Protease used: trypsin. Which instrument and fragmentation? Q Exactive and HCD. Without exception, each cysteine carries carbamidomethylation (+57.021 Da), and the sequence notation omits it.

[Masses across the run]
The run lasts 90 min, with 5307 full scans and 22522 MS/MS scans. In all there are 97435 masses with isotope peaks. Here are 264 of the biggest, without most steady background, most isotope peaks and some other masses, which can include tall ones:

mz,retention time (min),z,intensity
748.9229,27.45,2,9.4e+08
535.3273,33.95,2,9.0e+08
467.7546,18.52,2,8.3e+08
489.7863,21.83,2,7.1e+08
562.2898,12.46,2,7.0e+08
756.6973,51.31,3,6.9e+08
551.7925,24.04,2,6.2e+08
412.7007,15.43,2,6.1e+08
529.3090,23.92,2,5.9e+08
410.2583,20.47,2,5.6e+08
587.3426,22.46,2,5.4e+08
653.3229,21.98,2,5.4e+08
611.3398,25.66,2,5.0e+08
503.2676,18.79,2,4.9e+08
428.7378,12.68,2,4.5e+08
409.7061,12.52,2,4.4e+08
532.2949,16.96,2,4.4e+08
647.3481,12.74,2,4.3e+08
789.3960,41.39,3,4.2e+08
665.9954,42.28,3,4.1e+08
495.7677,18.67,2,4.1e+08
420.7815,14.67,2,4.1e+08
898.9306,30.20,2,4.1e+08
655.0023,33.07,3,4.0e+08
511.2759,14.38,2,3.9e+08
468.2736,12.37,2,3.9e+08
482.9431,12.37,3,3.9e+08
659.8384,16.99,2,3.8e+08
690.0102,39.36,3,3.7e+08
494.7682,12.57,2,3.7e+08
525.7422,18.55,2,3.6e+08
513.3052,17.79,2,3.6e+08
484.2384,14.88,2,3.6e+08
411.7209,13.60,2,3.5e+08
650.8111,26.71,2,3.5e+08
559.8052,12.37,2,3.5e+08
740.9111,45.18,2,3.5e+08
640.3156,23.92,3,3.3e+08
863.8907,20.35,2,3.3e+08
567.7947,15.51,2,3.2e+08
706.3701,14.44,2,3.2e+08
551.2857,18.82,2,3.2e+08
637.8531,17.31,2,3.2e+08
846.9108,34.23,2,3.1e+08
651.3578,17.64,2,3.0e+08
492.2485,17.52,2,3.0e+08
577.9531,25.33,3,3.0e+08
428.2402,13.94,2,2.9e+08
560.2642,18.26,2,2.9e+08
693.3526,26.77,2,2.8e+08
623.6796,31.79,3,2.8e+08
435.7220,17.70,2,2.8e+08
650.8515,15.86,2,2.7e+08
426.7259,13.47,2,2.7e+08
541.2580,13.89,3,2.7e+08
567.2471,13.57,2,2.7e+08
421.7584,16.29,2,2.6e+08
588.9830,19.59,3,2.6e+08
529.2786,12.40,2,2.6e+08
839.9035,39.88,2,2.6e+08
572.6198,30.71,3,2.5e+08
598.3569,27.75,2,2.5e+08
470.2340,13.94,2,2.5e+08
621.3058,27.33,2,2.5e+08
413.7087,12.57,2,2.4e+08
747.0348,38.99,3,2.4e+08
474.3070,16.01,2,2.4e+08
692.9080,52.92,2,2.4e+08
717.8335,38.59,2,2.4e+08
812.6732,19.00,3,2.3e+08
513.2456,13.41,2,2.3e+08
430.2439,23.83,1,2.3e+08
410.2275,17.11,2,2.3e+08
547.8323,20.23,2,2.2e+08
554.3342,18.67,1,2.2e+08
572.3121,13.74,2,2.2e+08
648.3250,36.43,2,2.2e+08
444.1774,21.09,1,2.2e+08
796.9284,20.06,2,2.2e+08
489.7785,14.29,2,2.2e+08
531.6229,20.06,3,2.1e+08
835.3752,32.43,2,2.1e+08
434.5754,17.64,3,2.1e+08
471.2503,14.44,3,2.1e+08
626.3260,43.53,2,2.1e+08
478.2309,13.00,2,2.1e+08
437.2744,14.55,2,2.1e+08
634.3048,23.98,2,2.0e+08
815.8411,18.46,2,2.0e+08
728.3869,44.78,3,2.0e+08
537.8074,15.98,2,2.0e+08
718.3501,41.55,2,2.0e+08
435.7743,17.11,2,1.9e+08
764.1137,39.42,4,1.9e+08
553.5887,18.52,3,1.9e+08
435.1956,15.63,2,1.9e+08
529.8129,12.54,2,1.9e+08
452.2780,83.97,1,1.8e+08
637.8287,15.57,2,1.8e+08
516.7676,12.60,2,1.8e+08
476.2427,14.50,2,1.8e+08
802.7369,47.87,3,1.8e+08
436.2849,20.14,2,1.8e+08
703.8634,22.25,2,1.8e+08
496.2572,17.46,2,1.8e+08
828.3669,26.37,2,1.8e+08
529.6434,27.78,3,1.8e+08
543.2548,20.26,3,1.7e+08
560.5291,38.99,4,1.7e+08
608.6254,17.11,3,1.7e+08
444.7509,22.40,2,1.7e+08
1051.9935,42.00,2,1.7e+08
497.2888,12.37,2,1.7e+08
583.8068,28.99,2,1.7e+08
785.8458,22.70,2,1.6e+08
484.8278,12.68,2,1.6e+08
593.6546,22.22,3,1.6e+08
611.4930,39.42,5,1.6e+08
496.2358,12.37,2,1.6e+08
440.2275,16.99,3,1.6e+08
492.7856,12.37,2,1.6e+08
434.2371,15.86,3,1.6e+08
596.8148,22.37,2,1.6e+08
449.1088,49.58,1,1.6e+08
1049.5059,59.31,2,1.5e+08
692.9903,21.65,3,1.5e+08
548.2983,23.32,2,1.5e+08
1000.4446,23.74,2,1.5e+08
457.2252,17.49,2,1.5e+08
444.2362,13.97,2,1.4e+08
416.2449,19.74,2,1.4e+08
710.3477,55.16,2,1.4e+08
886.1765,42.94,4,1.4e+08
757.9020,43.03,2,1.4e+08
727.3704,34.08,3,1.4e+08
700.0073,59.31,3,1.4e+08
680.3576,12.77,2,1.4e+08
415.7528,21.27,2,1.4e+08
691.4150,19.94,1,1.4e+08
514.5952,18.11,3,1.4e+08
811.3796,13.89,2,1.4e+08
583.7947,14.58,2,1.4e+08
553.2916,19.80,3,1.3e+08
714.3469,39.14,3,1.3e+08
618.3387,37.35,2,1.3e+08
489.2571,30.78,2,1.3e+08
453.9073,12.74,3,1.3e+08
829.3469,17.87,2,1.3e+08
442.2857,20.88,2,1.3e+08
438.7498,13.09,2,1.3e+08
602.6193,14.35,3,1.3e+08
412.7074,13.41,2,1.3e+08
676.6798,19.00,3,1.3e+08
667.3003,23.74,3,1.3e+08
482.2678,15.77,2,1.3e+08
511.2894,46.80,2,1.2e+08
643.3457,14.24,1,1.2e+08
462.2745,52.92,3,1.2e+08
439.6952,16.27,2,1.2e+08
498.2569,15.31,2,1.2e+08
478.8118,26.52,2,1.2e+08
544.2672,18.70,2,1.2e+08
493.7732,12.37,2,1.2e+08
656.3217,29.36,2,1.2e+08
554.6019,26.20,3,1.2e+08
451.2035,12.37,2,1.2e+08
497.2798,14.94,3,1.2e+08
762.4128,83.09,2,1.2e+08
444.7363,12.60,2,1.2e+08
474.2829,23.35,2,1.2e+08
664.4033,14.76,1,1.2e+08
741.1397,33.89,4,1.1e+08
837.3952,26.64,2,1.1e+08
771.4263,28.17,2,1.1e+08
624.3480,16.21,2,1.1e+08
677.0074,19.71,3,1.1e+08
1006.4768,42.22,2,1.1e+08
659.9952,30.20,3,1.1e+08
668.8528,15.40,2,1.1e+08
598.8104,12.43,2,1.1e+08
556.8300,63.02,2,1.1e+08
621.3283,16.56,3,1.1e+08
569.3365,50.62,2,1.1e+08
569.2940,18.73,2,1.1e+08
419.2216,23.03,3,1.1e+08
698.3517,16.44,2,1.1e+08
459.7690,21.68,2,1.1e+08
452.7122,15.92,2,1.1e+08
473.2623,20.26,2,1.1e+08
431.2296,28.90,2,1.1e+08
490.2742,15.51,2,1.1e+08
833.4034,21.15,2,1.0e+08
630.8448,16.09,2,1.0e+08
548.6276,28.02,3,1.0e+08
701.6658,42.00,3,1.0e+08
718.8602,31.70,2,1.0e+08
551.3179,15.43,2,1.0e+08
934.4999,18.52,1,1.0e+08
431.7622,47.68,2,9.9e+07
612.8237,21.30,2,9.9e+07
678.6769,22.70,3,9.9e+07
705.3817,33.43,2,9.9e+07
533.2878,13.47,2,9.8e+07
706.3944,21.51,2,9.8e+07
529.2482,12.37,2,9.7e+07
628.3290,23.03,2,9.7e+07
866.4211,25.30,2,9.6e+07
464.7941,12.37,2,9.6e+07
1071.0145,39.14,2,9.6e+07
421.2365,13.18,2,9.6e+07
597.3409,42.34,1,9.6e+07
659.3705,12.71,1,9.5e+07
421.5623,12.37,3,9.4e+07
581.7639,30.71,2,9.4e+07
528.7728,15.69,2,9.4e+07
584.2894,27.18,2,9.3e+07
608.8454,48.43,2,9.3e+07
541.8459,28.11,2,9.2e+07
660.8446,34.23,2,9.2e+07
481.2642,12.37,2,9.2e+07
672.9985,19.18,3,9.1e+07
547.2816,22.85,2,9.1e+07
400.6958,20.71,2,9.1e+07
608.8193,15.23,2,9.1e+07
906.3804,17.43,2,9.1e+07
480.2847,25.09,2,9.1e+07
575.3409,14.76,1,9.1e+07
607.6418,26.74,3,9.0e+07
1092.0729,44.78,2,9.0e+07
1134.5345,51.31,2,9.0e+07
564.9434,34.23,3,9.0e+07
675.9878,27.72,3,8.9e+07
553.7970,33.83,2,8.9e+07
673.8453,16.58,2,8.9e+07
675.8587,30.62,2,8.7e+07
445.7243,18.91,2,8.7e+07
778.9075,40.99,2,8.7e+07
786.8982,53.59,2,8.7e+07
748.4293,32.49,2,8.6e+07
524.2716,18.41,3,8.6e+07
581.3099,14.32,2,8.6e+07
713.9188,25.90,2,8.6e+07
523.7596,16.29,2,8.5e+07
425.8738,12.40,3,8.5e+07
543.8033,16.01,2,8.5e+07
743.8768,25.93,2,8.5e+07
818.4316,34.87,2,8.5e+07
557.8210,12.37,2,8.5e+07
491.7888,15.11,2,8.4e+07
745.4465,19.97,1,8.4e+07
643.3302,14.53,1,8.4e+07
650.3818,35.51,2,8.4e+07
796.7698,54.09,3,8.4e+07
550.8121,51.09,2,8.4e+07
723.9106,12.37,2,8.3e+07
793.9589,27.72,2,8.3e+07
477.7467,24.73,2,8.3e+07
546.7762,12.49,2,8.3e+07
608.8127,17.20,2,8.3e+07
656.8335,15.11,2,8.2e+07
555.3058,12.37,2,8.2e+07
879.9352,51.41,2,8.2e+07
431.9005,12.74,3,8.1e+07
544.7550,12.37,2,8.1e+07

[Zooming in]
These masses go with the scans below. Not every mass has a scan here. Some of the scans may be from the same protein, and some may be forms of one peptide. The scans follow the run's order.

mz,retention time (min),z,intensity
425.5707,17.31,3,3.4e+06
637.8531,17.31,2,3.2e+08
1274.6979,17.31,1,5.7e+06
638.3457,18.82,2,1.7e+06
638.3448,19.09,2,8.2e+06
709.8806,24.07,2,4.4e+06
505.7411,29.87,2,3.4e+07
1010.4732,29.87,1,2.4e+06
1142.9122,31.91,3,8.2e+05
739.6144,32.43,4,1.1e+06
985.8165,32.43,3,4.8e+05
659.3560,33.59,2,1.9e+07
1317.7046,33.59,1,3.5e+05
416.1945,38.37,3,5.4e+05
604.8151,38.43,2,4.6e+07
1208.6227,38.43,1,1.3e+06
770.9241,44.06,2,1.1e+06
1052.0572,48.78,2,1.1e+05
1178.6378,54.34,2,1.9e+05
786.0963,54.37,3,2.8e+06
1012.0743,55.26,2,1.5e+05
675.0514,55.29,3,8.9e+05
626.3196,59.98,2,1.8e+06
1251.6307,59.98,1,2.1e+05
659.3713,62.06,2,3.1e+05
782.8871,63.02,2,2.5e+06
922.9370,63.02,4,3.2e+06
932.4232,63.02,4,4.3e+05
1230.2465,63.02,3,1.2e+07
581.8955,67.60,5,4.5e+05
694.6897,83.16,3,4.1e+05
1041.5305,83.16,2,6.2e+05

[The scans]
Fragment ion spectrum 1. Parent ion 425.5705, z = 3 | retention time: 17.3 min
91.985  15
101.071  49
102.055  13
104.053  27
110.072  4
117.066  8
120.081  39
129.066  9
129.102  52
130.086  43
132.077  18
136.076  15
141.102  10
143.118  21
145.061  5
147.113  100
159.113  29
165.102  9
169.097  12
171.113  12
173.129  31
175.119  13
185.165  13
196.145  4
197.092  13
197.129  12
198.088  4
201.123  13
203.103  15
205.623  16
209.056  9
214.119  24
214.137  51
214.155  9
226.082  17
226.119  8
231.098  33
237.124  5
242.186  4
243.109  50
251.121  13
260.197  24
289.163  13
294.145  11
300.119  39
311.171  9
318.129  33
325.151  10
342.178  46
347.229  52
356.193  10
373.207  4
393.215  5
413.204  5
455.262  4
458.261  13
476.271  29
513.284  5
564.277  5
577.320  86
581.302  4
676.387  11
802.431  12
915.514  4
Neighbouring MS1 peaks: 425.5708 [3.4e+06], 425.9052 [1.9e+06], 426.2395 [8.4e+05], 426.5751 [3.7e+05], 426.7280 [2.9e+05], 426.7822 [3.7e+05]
Interpreted peaks: 101.071 -> imm(Q), 102.055 -> imm(E), 129.102 -> y1-H2O+, 130.086 -> y1-NH3+, 147.113 -> y1+, 197.092 -> b2-NH3+, 214.119 -> b2+, 242.186 -> y2-H2O+, 260.197 -> y2+, 289.163 -> y5++, 300.119 -> TES-H2O internal, 318.129 -> TES internal, 325.151 -> b3-NH3+, 342.178 -> b3+, 347.229 -> y3+, 356.193 -> NQI internal, 373.207 -> y7-H2O++, 455.262 -> b4+, 458.261 -> y4-H2O+, 476.271 -> y4+, 577.320 -> y5+, 581.302 -> b6-H2O+, 676.387 -> y6+, 802.431 -> y8-H2O+, 915.514 -> y9-H2O+
Peptide: VNQIGSVTESIK
Confidence in the match: 0.99

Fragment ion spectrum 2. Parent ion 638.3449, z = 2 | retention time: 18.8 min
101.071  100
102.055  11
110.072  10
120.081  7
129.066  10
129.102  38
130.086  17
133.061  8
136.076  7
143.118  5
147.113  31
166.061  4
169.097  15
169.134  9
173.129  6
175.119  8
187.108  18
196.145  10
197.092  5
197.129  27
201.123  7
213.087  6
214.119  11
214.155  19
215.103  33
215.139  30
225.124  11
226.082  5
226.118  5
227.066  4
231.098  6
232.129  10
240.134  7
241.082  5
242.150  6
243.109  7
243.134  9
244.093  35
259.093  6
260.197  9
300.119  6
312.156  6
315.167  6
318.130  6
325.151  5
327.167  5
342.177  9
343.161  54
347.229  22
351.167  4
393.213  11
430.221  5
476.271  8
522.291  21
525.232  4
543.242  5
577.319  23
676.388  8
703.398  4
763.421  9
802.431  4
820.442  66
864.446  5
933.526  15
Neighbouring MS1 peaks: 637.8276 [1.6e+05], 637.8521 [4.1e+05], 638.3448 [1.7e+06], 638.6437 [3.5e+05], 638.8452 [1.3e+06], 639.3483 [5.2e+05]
Relative to scan 1, the neutral mass is about 0.99 Da heavier. The peaks in common include scan 1's y1+, y2+, y3+, y4+, y5+ and y6+. Moved by the same mass: that scan's b2+ to 215.103, b3+ to 343.161.
Interpreted peaks: 101.071 -> imm(Q), 102.055 -> imm(E), 129.102 -> y1-H2O+, 130.086 -> y1-NH3+, 147.113 -> y1+, 187.108 -> a2+, 197.092 -> b2-H2O+, 215.103 -> b2+, 260.197 -> y2+, 300.119 -> TES-H2O internal, 315.167 -> a3+, 318.130 -> TES internal, 325.151 -> b3-H2O+, 343.161 -> b3+, 347.229 -> y3+, 476.271 -> y4+, 522.291 -> y10-H2O++, 577.319 -> y5+, 676.388 -> y6+, 763.421 -> y7+, 802.431 -> y8-H2O+, 820.442 -> y8+, 933.526 -> y9+
Peptide: VN(deam)QIGSVTESIK
Confidence in the match: 0.85
Lower-ranked matches: VNQ(deam)IGSVTESIK - 0.10
The site of the modification is ambiguous.

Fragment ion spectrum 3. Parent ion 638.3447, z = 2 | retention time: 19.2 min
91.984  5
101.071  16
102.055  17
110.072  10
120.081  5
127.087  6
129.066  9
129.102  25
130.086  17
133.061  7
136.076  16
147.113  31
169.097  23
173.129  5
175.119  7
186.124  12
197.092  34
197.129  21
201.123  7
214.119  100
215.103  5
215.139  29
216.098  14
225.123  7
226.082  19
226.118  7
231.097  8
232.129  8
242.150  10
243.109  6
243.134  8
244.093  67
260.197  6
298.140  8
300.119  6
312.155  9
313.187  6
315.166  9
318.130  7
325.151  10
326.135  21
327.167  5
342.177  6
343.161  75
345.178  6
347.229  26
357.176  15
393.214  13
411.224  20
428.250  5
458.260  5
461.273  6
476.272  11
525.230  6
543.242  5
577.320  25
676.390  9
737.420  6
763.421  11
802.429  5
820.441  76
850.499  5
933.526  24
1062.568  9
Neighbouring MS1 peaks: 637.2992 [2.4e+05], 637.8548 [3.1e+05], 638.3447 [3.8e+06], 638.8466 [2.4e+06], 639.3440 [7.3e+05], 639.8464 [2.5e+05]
Same precursor as scan 2 and at about the same time. A modification may sit on another residue here, which would move the fragments between the two sites. The peaks in common include that scan's y2+, y3+, y4+, y5+, y6+, y7+, y8+ and y9+.
Interpreted peaks: 102.055 -> imm(E), 129.102 -> y1-H2O+, 130.086 -> y1-NH3+, 147.113 -> y1+, 173.129 -> VT-CO internal, 186.124 -> a2+, 197.092 -> b2-NH3+, 201.123 -> VT internal, 214.119 -> b2+, 215.139 -> Q(deam)I-CO internal, 216.098 -> NQ(deam)-CO internal, 231.097 -> TE internal, 243.134 -> Q(deam)I internal, 244.093 -> NQ(deam) internal, 260.197 -> y2+, 300.119 -> TES-H2O internal, 315.166 -> a3+, 318.130 -> TES internal, 325.151 -> b3-H2O+, 326.135 -> b3-NH3+, 343.161 -> b3+, 345.178 -> GSVT internal, 347.229 -> y3+, 357.176 -> NQ(deam)I internal, 458.260 -> y4-H2O+, 476.272 -> y4+, 577.320 -> y5+, 676.390 -> y6+, 763.421 -> y7+, 802.429 -> y8-H2O+, 820.441 -> y8+, 933.526 -> y9+, 1062.568 -> y10+
Peptide: VNQ(deam)IGSVTESIK
Confidence in the match: 0.99

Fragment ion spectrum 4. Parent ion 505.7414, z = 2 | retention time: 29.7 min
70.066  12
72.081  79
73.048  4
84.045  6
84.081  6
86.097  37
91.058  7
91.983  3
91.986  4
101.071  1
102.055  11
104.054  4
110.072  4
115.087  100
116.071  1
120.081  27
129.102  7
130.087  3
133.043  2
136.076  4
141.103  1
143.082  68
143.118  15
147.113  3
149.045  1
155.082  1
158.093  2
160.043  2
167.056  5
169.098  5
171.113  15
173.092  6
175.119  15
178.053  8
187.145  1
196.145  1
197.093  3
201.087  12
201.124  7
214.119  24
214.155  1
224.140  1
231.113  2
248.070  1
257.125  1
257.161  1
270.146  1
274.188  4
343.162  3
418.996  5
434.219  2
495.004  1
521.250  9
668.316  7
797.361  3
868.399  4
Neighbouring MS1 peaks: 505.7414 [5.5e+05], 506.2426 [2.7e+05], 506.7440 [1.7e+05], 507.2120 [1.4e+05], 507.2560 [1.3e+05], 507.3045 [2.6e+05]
Interpreted peaks: 72.081 -> imm(V), 84.045 -> imm(E-H2O), 102.055 -> imm(E), 115.087 -> a1+, 120.081 -> imm(F), 133.043 -> imm(C(cam)), 143.082 -> b1+, 158.093 -> y1-NH3+, 173.092 -> AE-CO internal, 175.119 -> y1+, 201.087 -> AE internal, 214.119 -> b2+, 248.070 -> SC internal, 257.161 -> y2-NH3+, 274.188 -> y2+, 343.162 -> b3+, 434.219 -> y3+, 521.250 -> y4+, 668.316 -> y5+, 797.361 -> y6+, 868.399 -> y7+
Peptide: (carb)-VAEFSCVR
Confidence in the match: 0.90

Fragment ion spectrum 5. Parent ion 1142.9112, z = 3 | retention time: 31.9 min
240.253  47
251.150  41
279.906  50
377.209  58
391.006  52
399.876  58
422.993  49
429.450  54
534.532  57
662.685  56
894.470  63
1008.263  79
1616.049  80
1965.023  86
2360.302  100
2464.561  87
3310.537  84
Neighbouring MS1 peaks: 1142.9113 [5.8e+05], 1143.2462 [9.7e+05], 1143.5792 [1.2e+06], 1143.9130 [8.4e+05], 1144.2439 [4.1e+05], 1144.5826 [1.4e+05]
Interpreted peaks: none made
Peptide: unassigned

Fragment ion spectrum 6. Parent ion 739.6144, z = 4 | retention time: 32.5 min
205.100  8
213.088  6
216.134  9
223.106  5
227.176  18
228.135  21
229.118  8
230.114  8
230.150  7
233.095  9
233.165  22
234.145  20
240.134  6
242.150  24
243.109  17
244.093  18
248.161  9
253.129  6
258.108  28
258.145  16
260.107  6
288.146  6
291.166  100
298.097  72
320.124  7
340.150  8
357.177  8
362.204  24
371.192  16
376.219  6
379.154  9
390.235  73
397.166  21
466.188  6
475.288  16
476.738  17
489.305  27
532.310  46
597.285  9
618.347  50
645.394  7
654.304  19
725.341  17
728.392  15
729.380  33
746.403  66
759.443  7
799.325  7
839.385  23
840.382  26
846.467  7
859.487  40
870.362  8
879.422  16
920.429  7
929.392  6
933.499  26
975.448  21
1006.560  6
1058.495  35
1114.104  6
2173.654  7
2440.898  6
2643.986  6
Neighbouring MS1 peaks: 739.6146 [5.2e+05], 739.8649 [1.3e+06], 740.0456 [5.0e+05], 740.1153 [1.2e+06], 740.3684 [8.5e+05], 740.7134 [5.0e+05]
Interpreted peaks: 216.134 -> y2-H2O+, 228.135 -> NL internal, 229.118 -> EV internal, 230.114 -> QE-CO internal, 234.145 -> y2+, 240.134 -> SLG-H2O internal, 242.150 -> LQ internal, 243.109 -> GAN internal, 244.093 -> DQ internal, 258.108 -> QE internal, 258.145 -> SLG internal, 260.107 -> CV internal, 291.166 -> y3+, 298.097 -> b2+, 357.177 -> QEV internal, 371.192 -> LQE internal, 379.154 -> b3-H2O+, 390.235 -> y4+, 397.166 -> b3+, 466.188 -> b4-H2O+, 476.738 -> b9++, 489.305 -> y5+, 597.285 -> b5+, 618.347 -> y6+, 654.304 -> b6+, 725.341 -> b7+, 728.392 -> y7-H2O+, 729.380 -> y7-NH3+, 746.403 -> y7+, 839.385 -> b8+, 859.487 -> y8+, 975.448 -> b19++, 1006.560 -> y9+
Peptide: HCVSLGANLASVHSSADDQFLQEVVGSK
Confidence in the match: 0.99
Looks chimeric with: MTFIHELADVQSSNIGINTK, charge 3, m/z 740.05; its peaks: 233.095 -> b2+, 248.161 -> y2+, 362.204 -> y3+, 475.288 -> y4+, 532.310 -> y5+, 645.394 -> y6+, 846.467 -> y8+, 933.499 -> y9+, 1058.495 -> b9+

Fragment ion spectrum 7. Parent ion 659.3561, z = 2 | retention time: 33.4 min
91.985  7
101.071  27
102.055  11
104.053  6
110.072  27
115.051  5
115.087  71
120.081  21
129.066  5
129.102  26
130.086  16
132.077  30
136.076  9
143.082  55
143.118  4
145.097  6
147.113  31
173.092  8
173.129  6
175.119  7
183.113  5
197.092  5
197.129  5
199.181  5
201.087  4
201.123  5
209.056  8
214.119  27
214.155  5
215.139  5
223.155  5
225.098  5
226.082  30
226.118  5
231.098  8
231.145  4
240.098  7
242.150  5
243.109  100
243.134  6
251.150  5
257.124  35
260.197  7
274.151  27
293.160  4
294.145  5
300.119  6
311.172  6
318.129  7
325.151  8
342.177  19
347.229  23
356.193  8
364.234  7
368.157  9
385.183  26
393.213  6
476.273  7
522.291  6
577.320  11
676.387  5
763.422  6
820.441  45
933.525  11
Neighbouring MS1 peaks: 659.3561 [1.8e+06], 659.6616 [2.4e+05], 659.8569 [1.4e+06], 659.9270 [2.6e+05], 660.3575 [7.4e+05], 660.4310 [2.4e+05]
Relative to scan 1, the neutral mass is about 43.01 Da heavier. Shared peaks include scan 1's y1+, y2+, y3+, y4+, y5+ and y6+. Moved by the same mass: scan 1's b2+ to 257.124, b3+ to 385.183.
Interpreted peaks: 101.071 -> imm(Q), 102.055 -> imm(E), 115.087 -> a1+, 129.102 -> y1-H2O+, 130.086 -> y1-NH3+, 143.082 -> b1+, 147.113 -> y1+, 173.129 -> VT-CO internal, 183.113 -> VT-H2O internal, 201.123 -> VT internal, 214.155 -> QI-CO internal, 231.098 -> TE internal, 240.098 -> b2-NH3+, 242.150 -> QI internal, 243.109 -> NQ internal, 257.124 -> b2+, 260.197 -> y2+, 300.119 -> TES-H2O internal, 318.129 -> TES internal, 347.229 -> y3+, 356.193 -> NQI internal, 368.157 -> b3-NH3+, 385.183 -> b3+, 476.273 -> y4+, 522.291 -> y10-H2O++, 577.320 -> y5+, 676.387 -> y6+, 763.422 -> y7+, 820.441 -> y8+, 933.525 -> y9+
Peptide: (carb)-VNQIGSVTESIK
Confidence in the match: 0.80

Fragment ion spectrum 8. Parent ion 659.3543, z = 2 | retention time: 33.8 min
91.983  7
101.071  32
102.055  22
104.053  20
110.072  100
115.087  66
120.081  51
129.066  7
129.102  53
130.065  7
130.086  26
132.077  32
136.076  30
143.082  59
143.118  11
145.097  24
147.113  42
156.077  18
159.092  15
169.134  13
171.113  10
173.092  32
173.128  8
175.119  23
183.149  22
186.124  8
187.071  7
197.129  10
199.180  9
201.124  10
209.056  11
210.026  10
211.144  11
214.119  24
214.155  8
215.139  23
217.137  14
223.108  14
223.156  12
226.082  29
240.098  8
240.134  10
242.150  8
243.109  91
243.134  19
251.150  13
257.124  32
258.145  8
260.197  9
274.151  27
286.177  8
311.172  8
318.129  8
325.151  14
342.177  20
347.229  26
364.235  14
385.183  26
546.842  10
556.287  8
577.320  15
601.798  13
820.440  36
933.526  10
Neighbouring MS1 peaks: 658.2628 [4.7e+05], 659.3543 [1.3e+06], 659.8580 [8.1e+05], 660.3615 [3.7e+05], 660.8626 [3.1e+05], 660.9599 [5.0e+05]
Compared with scan 1, the neutral mass is about 43.00 Da heavier. The peaks in common include scan 1's y1+, y2+, y3+ and y5+. Moved by the same mass: that scan's b2+ to 257.124, b3+ to 385.183.
Interpreted peaks: 101.071 -> imm(Q), 102.055 -> imm(E), 115.087 -> a1+, 129.102 -> y1-H2O+, 130.086 -> y1-NH3+, 143.082 -> b1+, 147.113 -> y1+, 240.098 -> b2-NH3+, 240.134 -> IGS-H2O internal, 257.124 -> b2+, 258.145 -> IGS internal, 260.197 -> y2+, 318.129 -> TES internal, 347.229 -> y3+, 385.183 -> b3+, 577.320 -> y5+, 820.440 -> y8+, 933.526 -> y9+
Peptide: (carb)-VNQIGSVTESIK
Confidence in the match: 0.90

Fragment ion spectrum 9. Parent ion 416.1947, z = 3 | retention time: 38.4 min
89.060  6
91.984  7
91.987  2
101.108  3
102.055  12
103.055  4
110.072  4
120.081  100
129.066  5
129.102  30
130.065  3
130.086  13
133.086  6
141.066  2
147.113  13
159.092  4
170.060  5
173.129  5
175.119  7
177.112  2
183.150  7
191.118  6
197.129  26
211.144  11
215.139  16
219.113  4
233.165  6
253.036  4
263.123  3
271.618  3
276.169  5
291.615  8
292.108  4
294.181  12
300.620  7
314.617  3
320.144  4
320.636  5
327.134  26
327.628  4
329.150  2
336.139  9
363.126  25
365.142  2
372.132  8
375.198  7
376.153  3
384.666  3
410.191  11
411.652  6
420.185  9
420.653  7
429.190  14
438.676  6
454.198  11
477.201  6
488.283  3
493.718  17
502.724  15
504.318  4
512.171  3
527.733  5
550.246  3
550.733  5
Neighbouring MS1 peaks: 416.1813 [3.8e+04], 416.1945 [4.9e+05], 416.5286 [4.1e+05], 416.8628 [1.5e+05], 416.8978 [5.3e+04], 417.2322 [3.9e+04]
Interpreted peaks: 101.108 -> imm(K), 102.055 -> a1+, 120.081 -> imm(F), 129.102 -> y1-H2O+, 130.086 -> y1-NH3+, 147.113 -> y1+, 183.150 -> PL-CO internal, 191.118 -> FA-CO internal, 211.144 -> PL internal, 215.139 -> a2+, 219.113 -> FA internal, 276.169 -> y2-H2O+, 294.181 -> y2+, 320.144 -> y5-H2O++, 320.636 -> y5-NH3++, 329.150 -> y5++, 384.666 -> y6-H2O++, 410.191 -> precursor-H2O+++, 420.185 -> y7-H2O++, 429.190 -> y7++, 493.718 -> y8-H2O++, 502.724 -> y8++, 504.318 -> y4+
Peptide: ELFAEDPLFK with a calcium ion in place of two protons (+37.947 Da); the site is not settled
Confidence in the match: 0.90

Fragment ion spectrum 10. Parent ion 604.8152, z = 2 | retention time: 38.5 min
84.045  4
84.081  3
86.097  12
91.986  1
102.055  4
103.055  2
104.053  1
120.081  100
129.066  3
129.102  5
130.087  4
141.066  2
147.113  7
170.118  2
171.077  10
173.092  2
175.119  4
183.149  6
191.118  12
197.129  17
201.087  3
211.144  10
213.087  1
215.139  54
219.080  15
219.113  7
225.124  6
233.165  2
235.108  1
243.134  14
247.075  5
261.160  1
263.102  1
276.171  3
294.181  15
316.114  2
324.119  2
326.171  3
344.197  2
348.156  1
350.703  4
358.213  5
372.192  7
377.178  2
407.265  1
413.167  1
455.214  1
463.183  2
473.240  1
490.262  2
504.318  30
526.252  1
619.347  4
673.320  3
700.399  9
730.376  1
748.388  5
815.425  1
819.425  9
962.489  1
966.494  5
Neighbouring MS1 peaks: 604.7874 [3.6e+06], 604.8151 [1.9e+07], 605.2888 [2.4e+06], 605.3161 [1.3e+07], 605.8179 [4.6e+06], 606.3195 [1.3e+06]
Compared with scan 9, this peptide measures about 37.95 Da lighter. The peaks in common include scan 9's y1+, y2+ and y4+.
Interpreted peaks: 84.045 -> imm(E-H2O), 84.081 -> imm(K-NH3), 86.097 -> imm(L/I), 102.055 -> a1+, 120.081 -> imm(F), 129.102 -> y1-H2O+, 130.087 -> y1-NH3+, 147.113 -> y1+, 173.092 -> AE-CO internal, 183.149 -> PL-CO internal, 191.118 -> FA-CO internal, 201.087 -> AE internal, 211.144 -> PL internal, 213.087 -> DP internal, 215.139 -> a2+, 219.113 -> FA internal, 225.124 -> b2-H2O+, 233.165 -> LF-CO internal, 243.134 -> b2+, 261.160 -> LF internal, 276.171 -> y2-H2O+, 294.181 -> y2+, 316.114 -> AED internal, 326.171 -> DPL internal, 348.156 -> FAE internal, 358.213 -> PLF internal, 372.192 -> b3-H2O+, 407.265 -> y3+, 413.167 -> AEDP internal, 455.214 -> EDPL internal, 463.183 -> FAED internal, 473.240 -> DPLF internal, 504.318 -> y4+, 619.347 -> y5+, 730.376 -> y6-H2O+, 748.388 -> y6+, 819.425 -> y7+, 966.494 -> y8+
Peptide: ELFAEDPLFK
Confidence in the match: 0.99
Looks chimeric with: DMFDPIISDR, charge 2, m/z 604.79; its peaks: 175.119 -> y1+, 247.075 -> b2+, 377.178 -> y3+, 490.262 -> y4+, 700.399 -> y6+, 815.425 -> y7+, 962.489 -> y8+

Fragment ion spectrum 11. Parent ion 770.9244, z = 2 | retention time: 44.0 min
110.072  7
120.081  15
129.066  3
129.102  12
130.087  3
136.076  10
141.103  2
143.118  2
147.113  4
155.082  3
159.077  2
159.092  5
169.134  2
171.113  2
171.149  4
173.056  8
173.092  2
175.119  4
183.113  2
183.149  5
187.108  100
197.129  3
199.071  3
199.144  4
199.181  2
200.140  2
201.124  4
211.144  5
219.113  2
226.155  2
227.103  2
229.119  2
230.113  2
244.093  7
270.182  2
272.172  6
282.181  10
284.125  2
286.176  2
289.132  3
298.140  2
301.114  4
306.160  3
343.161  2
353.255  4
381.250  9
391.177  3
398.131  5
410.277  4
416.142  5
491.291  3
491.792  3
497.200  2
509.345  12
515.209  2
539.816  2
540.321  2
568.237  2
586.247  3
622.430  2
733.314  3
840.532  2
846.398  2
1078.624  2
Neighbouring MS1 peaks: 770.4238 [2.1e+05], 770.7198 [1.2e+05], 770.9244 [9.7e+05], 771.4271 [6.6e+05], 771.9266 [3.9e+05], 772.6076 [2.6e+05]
Interpreted peaks: 120.081 -> imm(F), 129.066 -> GA internal, 143.118 -> VA-CO internal, 169.134 -> VP-CO internal, 171.113 -> VA internal, 173.056 -> b2+, 183.149 -> PL-CO internal, 187.108 -> y2+, 197.129 -> VP internal, 211.144 -> PL internal, 219.113 -> AF internal, 226.155 -> KP internal, 244.093 -> b3+, 282.181 -> PLA internal, 286.176 -> y3+, 301.114 -> b4+, 343.161 -> AGDV internal, 381.250 -> PLAV internal, 398.131 -> b5-H2O+, 410.277 -> KPLA internal, 416.142 -> b5+, 497.200 -> b6-H2O+, 515.209 -> b6+, 568.237 -> b7-H2O+, 586.247 -> b7+, 733.314 -> b8+, 846.398 -> b9+
Peptide: DGAGDVAFIKPLAVPA
Confidence in the match: 0.99

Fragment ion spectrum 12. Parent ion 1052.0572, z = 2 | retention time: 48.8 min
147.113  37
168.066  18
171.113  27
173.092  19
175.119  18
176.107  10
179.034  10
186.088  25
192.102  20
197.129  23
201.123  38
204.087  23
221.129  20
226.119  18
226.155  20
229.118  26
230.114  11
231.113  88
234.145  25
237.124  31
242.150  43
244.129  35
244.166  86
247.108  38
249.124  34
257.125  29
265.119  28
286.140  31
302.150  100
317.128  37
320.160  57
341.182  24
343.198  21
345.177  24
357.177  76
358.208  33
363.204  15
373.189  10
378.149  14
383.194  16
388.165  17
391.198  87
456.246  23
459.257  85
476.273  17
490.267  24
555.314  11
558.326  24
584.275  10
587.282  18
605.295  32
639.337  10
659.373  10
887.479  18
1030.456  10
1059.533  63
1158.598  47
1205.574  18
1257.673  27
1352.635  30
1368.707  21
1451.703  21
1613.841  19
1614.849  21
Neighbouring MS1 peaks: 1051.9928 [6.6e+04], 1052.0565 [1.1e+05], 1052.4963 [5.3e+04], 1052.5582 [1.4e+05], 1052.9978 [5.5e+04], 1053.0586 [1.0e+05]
Interpreted peaks: 147.113 -> y1+, 171.113 -> AV internal, 173.092 -> TA internal, 201.123 -> TV internal, 221.129 -> a2+, 226.119 -> TAA-H2O internal, 226.155 -> y2-H2O+, 229.118 -> DI internal, 231.113 -> b2-H2O+, 242.150 -> IQ internal, 244.129 -> TAA internal, 244.166 -> y2+, 249.124 -> b2+, 286.140 -> AVD internal, 302.150 -> b3-H2O+, 320.160 -> b3+, 341.182 -> y3-NH3+, 343.198 -> TAAV internal, 357.177 -> DIQ internal, 358.208 -> y3+, 363.204 -> a4+, 373.189 -> b4-H2O+, 391.198 -> b4+, 456.246 -> VDIQ internal, 459.257 -> y4+, 490.267 -> b5+, 558.326 -> y5+, 587.282 -> b6-H2O+, 605.295 -> b6+, 659.373 -> y6+, 887.479 -> y8+, 1059.533 -> y10+, 1158.598 -> y11+, 1257.673 -> y12+, 1368.707 -> y13-NH3+, 1613.841 -> y15+, 1614.849 -> y15+ isotope
Peptide: FTAAVDIQVVGDDLTVTNPK
Confidence in the match: 0.99

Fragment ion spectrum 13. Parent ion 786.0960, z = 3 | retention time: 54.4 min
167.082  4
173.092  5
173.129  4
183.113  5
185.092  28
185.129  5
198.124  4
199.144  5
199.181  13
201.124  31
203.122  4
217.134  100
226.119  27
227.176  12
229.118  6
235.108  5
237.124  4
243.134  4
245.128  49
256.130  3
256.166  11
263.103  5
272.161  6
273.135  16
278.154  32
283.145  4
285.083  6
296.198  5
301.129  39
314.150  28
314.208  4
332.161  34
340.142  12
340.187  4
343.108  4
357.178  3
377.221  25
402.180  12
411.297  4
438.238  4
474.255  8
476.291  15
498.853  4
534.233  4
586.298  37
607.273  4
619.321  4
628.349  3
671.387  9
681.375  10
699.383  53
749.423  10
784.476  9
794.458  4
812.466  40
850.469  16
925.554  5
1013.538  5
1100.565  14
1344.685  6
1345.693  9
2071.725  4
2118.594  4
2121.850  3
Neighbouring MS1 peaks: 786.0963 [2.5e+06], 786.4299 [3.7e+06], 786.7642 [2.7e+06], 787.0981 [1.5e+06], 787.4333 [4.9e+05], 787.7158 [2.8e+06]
Interpreted peaks: 272.161 -> TAV internal, 273.135 -> a2+, 278.154 -> y2+, 296.198 -> LLS-H2O internal, 301.129 -> b2+, 314.150 -> SPF-H2O internal, 314.208 -> LLS internal, 332.161 -> SPF internal, 377.221 -> y3+, 402.180 -> b3+, 411.297 -> LALL internal, 476.291 -> y4+, 586.298 -> b5+, 671.387 -> a6+, 681.375 -> b6-H2O+, 699.383 -> b6+, 749.423 -> y7+, 784.476 -> a7+, 794.458 -> b7-H2O+, 812.466 -> b7+, 850.469 -> y8+, 925.554 -> b8+, 1013.538 -> y9+, 1100.565 -> y10+, 1344.685 -> y12+, 1345.693 -> y12+ isotope
Peptide: HYTLALLLSPFSYTTTAVVMK
Confidence in the match: 0.99

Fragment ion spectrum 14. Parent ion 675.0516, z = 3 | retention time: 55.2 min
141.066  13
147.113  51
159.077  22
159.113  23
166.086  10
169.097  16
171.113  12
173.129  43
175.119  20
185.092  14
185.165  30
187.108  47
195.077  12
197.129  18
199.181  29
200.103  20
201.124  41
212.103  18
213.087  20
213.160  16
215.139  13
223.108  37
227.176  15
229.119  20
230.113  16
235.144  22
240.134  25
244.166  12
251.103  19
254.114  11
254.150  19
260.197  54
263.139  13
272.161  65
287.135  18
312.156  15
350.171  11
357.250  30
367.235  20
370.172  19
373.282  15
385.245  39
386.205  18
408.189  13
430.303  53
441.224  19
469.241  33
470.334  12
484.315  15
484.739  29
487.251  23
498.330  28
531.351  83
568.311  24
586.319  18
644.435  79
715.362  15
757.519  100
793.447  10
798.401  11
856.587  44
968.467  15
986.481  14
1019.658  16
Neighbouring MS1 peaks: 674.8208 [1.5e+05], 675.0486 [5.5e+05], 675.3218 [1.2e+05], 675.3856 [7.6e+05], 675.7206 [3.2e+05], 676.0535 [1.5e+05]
Interpreted peaks: 141.066 -> SA-H2O internal, 147.113 -> y1+, 159.077 -> SA internal, 159.113 -> a2+, 169.097 -> b2-H2O+, 171.113 -> GL internal, 173.129 -> TV-CO internal, 185.165 -> VL-CO internal, 187.108 -> b2+, 197.129 -> LT-H2O internal, 199.181 -> LL-CO internal, 200.103 -> AQ internal, 201.124 -> TV internal, 212.103 -> QT-H2O internal, 213.160 -> VL internal, 215.139 -> LT internal, 223.108 -> SY-CO internal, 227.176 -> LL internal, 229.119 -> VE internal, 230.113 -> QT internal, 235.144 -> YV-CO internal, 240.134 -> b3-H2O+, 251.103 -> SY internal, 254.150 -> LTG-H2O internal, 260.197 -> y2+, 263.139 -> YV internal, 272.161 -> LTG internal, 287.135 -> SAQ internal, 350.171 -> SYV internal, 373.282 -> y3+, 385.245 -> LLTG internal, 386.205 -> b4+, 430.303 -> y4+, 469.241 -> b5-H2O+, 487.251 -> b5+, 531.351 -> y5+, 568.311 -> b6-H2O+, 586.319 -> b6+, 644.435 -> y6+, 715.362 -> b7+, 757.519 -> y7+, 798.401 -> b8-H2O+, 856.587 -> y8+, 986.481 -> b10-H2O+, 1019.658 -> y9+
Peptide: VSAQTVETTSYVLLTGLIK
Confidence in the match: 0.99

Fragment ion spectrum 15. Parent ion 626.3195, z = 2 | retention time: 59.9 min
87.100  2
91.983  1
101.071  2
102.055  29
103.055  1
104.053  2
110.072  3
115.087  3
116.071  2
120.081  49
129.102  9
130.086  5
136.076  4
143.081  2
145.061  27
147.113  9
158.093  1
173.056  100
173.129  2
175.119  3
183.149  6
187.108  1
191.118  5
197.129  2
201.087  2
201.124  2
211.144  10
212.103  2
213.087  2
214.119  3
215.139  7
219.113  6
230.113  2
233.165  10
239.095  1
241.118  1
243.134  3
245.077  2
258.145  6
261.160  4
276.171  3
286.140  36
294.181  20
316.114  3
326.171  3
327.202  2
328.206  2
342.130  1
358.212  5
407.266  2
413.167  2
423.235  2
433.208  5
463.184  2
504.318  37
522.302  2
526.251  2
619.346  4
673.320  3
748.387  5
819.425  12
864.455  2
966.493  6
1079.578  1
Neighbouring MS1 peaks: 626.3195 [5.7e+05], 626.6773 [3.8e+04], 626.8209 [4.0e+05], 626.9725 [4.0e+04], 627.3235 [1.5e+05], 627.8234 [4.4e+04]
Compared with scan 10, this peptide measures about 43.01 Da heavier. Shared peaks include scan 10's y1+, y2+, y3+, y4+, y5+, y6+, y7+ and y8+. Shifted by that mass: scan 10's b2+ to 286.140.
Interpreted peaks: 102.055 -> imm(E), 120.081 -> imm(F), 129.102 -> y1-H2O+, 130.086 -> y1-NH3+, 145.061 -> a1+, 147.113 -> y1+, 173.056 -> b1+, 183.149 -> PL-CO internal, 191.118 -> FA-CO internal, 201.087 -> AE internal, 211.144 -> PL internal, 213.087 -> DP internal, 219.113 -> FA internal, 233.165 -> LF-CO internal, 245.077 -> ED internal, 258.145 -> a2+, 261.160 -> LF internal, 276.171 -> y2-H2O+, 286.140 -> b2+, 294.181 -> y2+, 316.114 -> AED internal, 326.171 -> DPL internal, 342.130 -> EDP internal, 358.212 -> PLF internal, 407.266 -> y3+, 413.167 -> AEDP internal, 433.208 -> b3+, 463.184 -> FAED internal, 504.318 -> y4+, 619.346 -> y5+, 748.387 -> y6+, 819.425 -> y7+, 966.493 -> y8+, 1079.578 -> y9+
Peptide: (carb)-ELFAEDPLFK
Confidence in the match: 0.90

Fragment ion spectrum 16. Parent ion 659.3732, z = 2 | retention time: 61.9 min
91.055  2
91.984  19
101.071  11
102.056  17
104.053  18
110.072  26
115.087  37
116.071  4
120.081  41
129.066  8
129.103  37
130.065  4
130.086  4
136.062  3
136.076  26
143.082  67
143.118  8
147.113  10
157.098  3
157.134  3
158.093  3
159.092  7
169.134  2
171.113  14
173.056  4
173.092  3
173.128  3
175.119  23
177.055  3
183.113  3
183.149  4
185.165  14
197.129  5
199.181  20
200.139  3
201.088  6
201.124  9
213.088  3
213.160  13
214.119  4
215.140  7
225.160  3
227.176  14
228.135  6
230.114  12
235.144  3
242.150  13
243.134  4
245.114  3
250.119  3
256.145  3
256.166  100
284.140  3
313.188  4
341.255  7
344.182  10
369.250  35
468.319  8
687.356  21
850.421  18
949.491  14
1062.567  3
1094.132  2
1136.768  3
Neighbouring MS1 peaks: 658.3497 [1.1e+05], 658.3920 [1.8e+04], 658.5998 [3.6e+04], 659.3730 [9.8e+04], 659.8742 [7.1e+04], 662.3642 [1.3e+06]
Interpreted peaks: 101.071 -> imm(Q), 115.087 -> a1+, 136.076 -> imm(Y), 143.082 -> b1+, 158.093 -> y1-NH3+, 159.092 -> imm(W), 175.119 -> y1+, 185.165 -> IV-CO internal, 199.181 -> LI-CO internal, 213.160 -> IV internal, 227.176 -> LI internal, 230.114 -> TQ internal, 256.145 -> PW-CO internal, 256.166 -> b2+, 284.140 -> PW internal, 341.255 -> a3+, 344.182 -> y5++, 369.250 -> b3+, 468.319 -> b4+, 687.356 -> y5+, 850.421 -> y6+, 949.491 -> y7+, 1062.567 -> y8+
Peptide: (carb)-VLIVYPWTQR
Confidence in the match: 0.90

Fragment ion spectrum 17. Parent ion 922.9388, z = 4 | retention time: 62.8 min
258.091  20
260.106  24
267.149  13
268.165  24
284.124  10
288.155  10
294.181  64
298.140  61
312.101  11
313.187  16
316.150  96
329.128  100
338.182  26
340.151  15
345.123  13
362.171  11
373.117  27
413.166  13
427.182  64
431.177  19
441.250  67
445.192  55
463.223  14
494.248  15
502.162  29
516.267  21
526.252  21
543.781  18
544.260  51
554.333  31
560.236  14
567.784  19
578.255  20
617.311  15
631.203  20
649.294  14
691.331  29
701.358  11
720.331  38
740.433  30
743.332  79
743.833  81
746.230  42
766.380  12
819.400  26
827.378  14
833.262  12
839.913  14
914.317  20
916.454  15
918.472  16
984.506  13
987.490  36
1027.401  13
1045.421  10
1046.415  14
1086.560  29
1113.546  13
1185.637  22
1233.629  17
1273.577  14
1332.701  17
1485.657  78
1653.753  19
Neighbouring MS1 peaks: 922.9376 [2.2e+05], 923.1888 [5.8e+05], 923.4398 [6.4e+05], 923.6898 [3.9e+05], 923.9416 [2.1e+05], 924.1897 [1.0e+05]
Interpreted peaks: 258.091 -> CP internal, 260.106 -> VC internal, 268.165 -> PGI internal, 284.124 -> APD internal, 288.155 -> a3+, 294.181 -> y2+, 298.140 -> b3-H2O+, 316.150 -> b3+, 329.128 -> CPA internal, 373.117 -> PDC internal, 427.182 -> b4-H2O+, 431.177 -> EDSV internal, 441.250 -> y3+, 445.192 -> b4+, 502.162 -> PDCE internal, 516.267 -> a5+, 526.252 -> b5-H2O+, 544.260 -> b5+, 554.333 -> y4+, 578.255 -> PDHLD internal, 631.203 -> PDCEE internal, 649.294 -> PDHLDA internal, 691.331 -> b6+, 740.433 -> y6+, 743.332 -> y12++, 743.833 -> y12++ isotope, 746.230 -> PDCEED internal, 827.378 -> y14++, 984.506 -> y8+, 1113.546 -> y9+, 1273.577 -> y10+, 1485.657 -> y12+, 1653.753 -> y14+
Peptide: DISEVFPGIPDHLDAAVVCPAPDCEEDSVIFFK
Confidence in the match: 0.90

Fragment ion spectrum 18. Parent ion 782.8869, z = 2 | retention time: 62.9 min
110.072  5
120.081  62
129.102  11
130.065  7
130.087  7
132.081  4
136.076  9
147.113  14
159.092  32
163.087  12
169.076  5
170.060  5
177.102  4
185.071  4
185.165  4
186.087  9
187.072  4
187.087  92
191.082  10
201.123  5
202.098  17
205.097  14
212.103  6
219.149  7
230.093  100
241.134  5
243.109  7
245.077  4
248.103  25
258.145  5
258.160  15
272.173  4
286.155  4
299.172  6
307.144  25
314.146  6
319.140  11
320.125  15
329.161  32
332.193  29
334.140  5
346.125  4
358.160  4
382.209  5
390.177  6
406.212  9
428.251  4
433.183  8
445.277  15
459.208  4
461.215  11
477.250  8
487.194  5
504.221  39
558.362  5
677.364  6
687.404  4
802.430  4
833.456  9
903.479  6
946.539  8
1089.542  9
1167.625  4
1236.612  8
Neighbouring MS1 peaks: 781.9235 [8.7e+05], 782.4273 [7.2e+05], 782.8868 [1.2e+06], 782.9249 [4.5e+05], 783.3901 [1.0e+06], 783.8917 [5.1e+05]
Interpreted peaks: 120.081 -> imm(F), 129.102 -> y1-H2O+, 130.087 -> y1-NH3+, 147.113 -> y1+, 159.092 -> imm(W), 177.102 -> FG-CO internal, 186.087 -> GQ internal, 187.072 -> GE internal, 202.098 -> a1+, 205.097 -> FG internal, 230.093 -> b1+, 245.077 -> DE internal, 258.145 -> y2-NH3+, 299.172 -> IGQ internal, 329.161 -> b2+, 332.193 -> y3+, 334.140 -> FGE internal, 346.125 -> ETD internal, 358.160 -> DEL internal, 428.251 -> y4-NH3+, 445.277 -> y4+, 459.208 -> TDEL internal, 558.362 -> y5+, 687.404 -> y6+, 802.430 -> y7+, 903.479 -> y8+, 1089.542 -> y10+, 1236.612 -> y11+
Peptide: (carb)-WVFGETDELIGQK
Confidence in the match: 0.85

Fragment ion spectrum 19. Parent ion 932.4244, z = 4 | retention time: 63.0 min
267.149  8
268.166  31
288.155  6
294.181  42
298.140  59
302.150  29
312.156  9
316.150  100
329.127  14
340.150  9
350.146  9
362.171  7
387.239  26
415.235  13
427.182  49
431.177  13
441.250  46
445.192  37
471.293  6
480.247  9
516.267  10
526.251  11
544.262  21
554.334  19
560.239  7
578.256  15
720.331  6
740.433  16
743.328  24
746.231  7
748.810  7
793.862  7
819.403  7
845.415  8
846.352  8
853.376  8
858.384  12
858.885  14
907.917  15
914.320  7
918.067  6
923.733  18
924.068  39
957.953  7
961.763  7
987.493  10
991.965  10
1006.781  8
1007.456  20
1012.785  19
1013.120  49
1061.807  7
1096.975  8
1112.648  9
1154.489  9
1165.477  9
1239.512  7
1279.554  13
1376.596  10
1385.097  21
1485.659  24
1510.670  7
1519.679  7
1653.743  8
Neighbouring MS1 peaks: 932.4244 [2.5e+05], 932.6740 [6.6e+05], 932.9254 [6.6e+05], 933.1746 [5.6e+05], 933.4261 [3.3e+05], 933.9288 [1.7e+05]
Interpreted peaks: 268.166 -> PGI internal, 288.155 -> a3+, 294.181 -> y2+, 298.140 -> b3-H2O+, 302.150 -> FPG internal, 316.150 -> b3+, 329.127 -> CPA internal, 350.146 -> PDH internal, 415.235 -> FPGI internal, 427.182 -> b4-H2O+, 431.177 -> EDSV internal, 441.250 -> y3+, 445.192 -> b4+, 480.247 -> PGIPD internal, 516.267 -> a5+, 526.251 -> b5-H2O+, 544.262 -> b5+, 554.334 -> y4+, 740.433 -> y6+, 743.328 -> y12++, 746.231 -> PDCEED internal, 858.384 -> b16++, 858.885 -> b16++ isotope, 907.917 -> b17++, 923.733 -> y24+++, 924.068 -> y24+++ isotope, 1012.785 -> y27+++, 1013.120 -> y27+++ isotope, 1061.807 -> y28+++, 1385.097 -> y24++, 1485.659 -> y12+, 1653.743 -> y14+
Peptide: DISEVFPGIPDHLDAAVVCPAPDCEEDSVIFFK + a calcium ion in place of two protons (+37.947 Da) (site open)
Confidence in the match: 0.40

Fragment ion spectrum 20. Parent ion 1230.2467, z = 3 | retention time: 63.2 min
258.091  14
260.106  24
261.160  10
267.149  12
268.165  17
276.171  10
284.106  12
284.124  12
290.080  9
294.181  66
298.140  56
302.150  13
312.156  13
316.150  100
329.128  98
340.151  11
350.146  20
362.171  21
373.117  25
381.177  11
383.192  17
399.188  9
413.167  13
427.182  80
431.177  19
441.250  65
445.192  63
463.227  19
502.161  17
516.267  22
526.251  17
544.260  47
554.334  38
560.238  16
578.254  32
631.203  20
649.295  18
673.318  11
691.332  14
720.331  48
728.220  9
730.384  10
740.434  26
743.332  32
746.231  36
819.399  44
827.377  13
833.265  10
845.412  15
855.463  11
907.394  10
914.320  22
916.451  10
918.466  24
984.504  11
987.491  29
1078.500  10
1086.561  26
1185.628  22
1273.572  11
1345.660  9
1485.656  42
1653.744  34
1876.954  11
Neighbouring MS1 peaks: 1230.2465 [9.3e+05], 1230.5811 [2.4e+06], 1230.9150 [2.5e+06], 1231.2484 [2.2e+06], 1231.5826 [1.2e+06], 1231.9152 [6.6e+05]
The same neutral mass as scan 17, at another charge and at about the same time. The peaks in common include that scan's y4+, y6+, y8+, y10+, y12+, y12++, y14+ and y14++.
Interpreted peaks: 258.091 -> CP internal, 260.106 -> VC internal, 261.160 -> IF internal, 268.165 -> PGI internal, 276.171 -> y2-H2O+, 284.124 -> APD internal, 290.080 -> CE internal, 294.181 -> y2+, 298.140 -> b3-H2O+, 302.150 -> FPG internal, 316.150 -> b3+, 329.128 -> CPA internal, 350.146 -> PDH internal, 373.117 -> PDC internal, 381.177 -> PAPD internal, 383.192 -> GIPD internal, 427.182 -> b4-H2O+, 431.177 -> EDSV internal, 441.250 -> y3+, 445.192 -> b4+, 463.227 -> IPDH internal, 502.161 -> PDCE internal, 516.267 -> a5+, 526.251 -> b5-H2O+, 544.260 -> b5+, 554.334 -> y4+, 578.254 -> PDHLD internal, 631.203 -> PDCEE internal, 649.295 -> PDHLDA internal, 673.318 -> b6-H2O+, 691.332 -> b6+, 740.434 -> y6+, 743.332 -> y12++, 746.231 -> PDCEED internal, 827.377 -> y14++, 845.412 -> b8+, 855.463 -> y7+, 907.394 -> y15++, 984.504 -> y8+, 1273.572 -> y10+, 1485.656 -> y12+, 1653.744 -> y14+
Peptide: DISEVFPGIPDHLDAAVVCPAPDCEEDSVIFFK
Confidence in the match: 0.90

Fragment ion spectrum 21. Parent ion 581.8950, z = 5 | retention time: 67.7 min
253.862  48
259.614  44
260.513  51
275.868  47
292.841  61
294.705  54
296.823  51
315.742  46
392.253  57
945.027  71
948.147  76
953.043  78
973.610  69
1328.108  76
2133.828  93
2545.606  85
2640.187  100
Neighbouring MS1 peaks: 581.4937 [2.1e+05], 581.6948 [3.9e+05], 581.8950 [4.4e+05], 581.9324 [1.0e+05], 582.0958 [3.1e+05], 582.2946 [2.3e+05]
Interpreted peaks: none made
Peptide: unknown

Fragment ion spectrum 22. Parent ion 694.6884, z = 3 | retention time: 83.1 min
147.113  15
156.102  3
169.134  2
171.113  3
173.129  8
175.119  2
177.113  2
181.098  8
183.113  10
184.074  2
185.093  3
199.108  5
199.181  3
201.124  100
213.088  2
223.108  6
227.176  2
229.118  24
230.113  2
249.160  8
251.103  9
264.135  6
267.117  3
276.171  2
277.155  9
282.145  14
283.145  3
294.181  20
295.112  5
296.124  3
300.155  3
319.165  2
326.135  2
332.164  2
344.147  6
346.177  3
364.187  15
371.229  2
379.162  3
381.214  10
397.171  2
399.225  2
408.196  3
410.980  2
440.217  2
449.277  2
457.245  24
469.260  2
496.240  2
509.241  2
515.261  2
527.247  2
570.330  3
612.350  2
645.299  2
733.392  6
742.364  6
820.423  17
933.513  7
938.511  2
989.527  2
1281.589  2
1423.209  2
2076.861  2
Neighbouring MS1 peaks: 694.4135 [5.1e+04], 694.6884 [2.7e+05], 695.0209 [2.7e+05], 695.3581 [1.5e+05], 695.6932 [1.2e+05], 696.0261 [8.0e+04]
Interpreted peaks: 147.113 -> y1+, 171.113 -> PT-CO internal, 181.098 -> PT-H2O internal, 185.093 -> DP-CO internal, 199.108 -> PT internal, 199.181 -> LL-CO internal, 201.124 -> a2+, 213.088 -> DP internal, 223.108 -> SY-CO internal, 227.176 -> LL internal, 229.118 -> b2+, 251.103 -> SY internal, 267.117 -> MY-CO internal, 276.171 -> y2-H2O+, 277.155 -> y2-NH3+, 282.145 -> PTT-H2O internal, 294.181 -> y2+, 295.112 -> MY internal, 300.155 -> PTT internal, 326.135 -> b3-H2O+, 332.164 -> TVM internal, 344.147 -> b3+, 346.177 -> LSY-H2O internal, 364.187 -> LSY internal, 399.225 -> PTTV internal, 408.196 -> MYL internal, 440.217 -> y3-NH3+, 457.245 -> y3+, 527.247 -> SYIY internal, 570.330 -> y4+, 733.392 -> y5+, 742.364 -> b7+, 820.423 -> y6+, 933.513 -> y7+
Peptide: DLDPTTVMYLLSYIYFK
Confidence in the match: 0.99

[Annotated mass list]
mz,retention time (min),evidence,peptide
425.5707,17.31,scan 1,VNQIGSVTESIK
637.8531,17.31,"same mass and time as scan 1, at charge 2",VNQIGSVTESIK
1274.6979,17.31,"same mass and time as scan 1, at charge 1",VNQIGSVTESIK
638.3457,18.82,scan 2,VN(deam)QIGSVTESIK (site uncertain)
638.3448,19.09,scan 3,VNQ(deam)IGSVTESIK
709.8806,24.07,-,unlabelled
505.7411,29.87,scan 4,(carb)-VAEFSCVR
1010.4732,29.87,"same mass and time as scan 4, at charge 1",(carb)-VAEFSCVR
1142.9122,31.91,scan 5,unlabelled
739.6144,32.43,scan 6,HCVSLGANLASVHSSADDQFLQEVVGSK
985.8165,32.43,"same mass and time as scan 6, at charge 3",HCVSLGANLASVHSSADDQFLQEVVGSK
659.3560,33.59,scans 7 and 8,(carb)-VNQIGSVTESIK
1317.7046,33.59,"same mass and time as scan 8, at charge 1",(carb)-VNQIGSVTESIK
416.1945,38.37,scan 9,"ELFAEDPLFK plus a calcium ion in place of two protons (+37.947 Da), site not determined"
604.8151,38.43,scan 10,ELFAEDPLFK
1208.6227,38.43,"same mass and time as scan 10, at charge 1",ELFAEDPLFK
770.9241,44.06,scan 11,DGAGDVAFIKPLAVPA
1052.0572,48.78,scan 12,FTAAVDIQVVGDDLTVTNPK
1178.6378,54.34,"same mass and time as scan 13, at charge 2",HYTLALLLSPFSYTTTAVVMK
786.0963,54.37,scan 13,HYTLALLLSPFSYTTTAVVMK
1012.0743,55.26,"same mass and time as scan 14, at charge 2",VSAQTVETTSYVLLTGLIK
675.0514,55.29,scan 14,VSAQTVETTSYVLLTGLIK
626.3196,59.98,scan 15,(carb)-ELFAEDPLFK
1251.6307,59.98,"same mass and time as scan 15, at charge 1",(carb)-ELFAEDPLFK
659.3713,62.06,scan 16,(carb)-VLIVYPWTQR
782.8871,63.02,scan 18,(carb)-WVFGETDELIGQK
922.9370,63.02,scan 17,DISEVFPGIPDHLDAAVVCPAPDCEEDSVIFFK
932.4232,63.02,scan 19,"DISEVFPGIPDHLDAAVVCPAPDCEEDSVIFFK, carrying a calcium ion in place of two protons (+37.947 Da) at an undetermined site (only a guess)"
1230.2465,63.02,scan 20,DISEVFPGIPDHLDAAVVCPAPDCEEDSVIFFK
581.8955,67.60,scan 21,unlabelled
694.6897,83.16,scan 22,DLDPTTVMYLLSYIYFK
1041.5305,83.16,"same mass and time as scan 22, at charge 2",DLDPTTVMYLLSYIYFK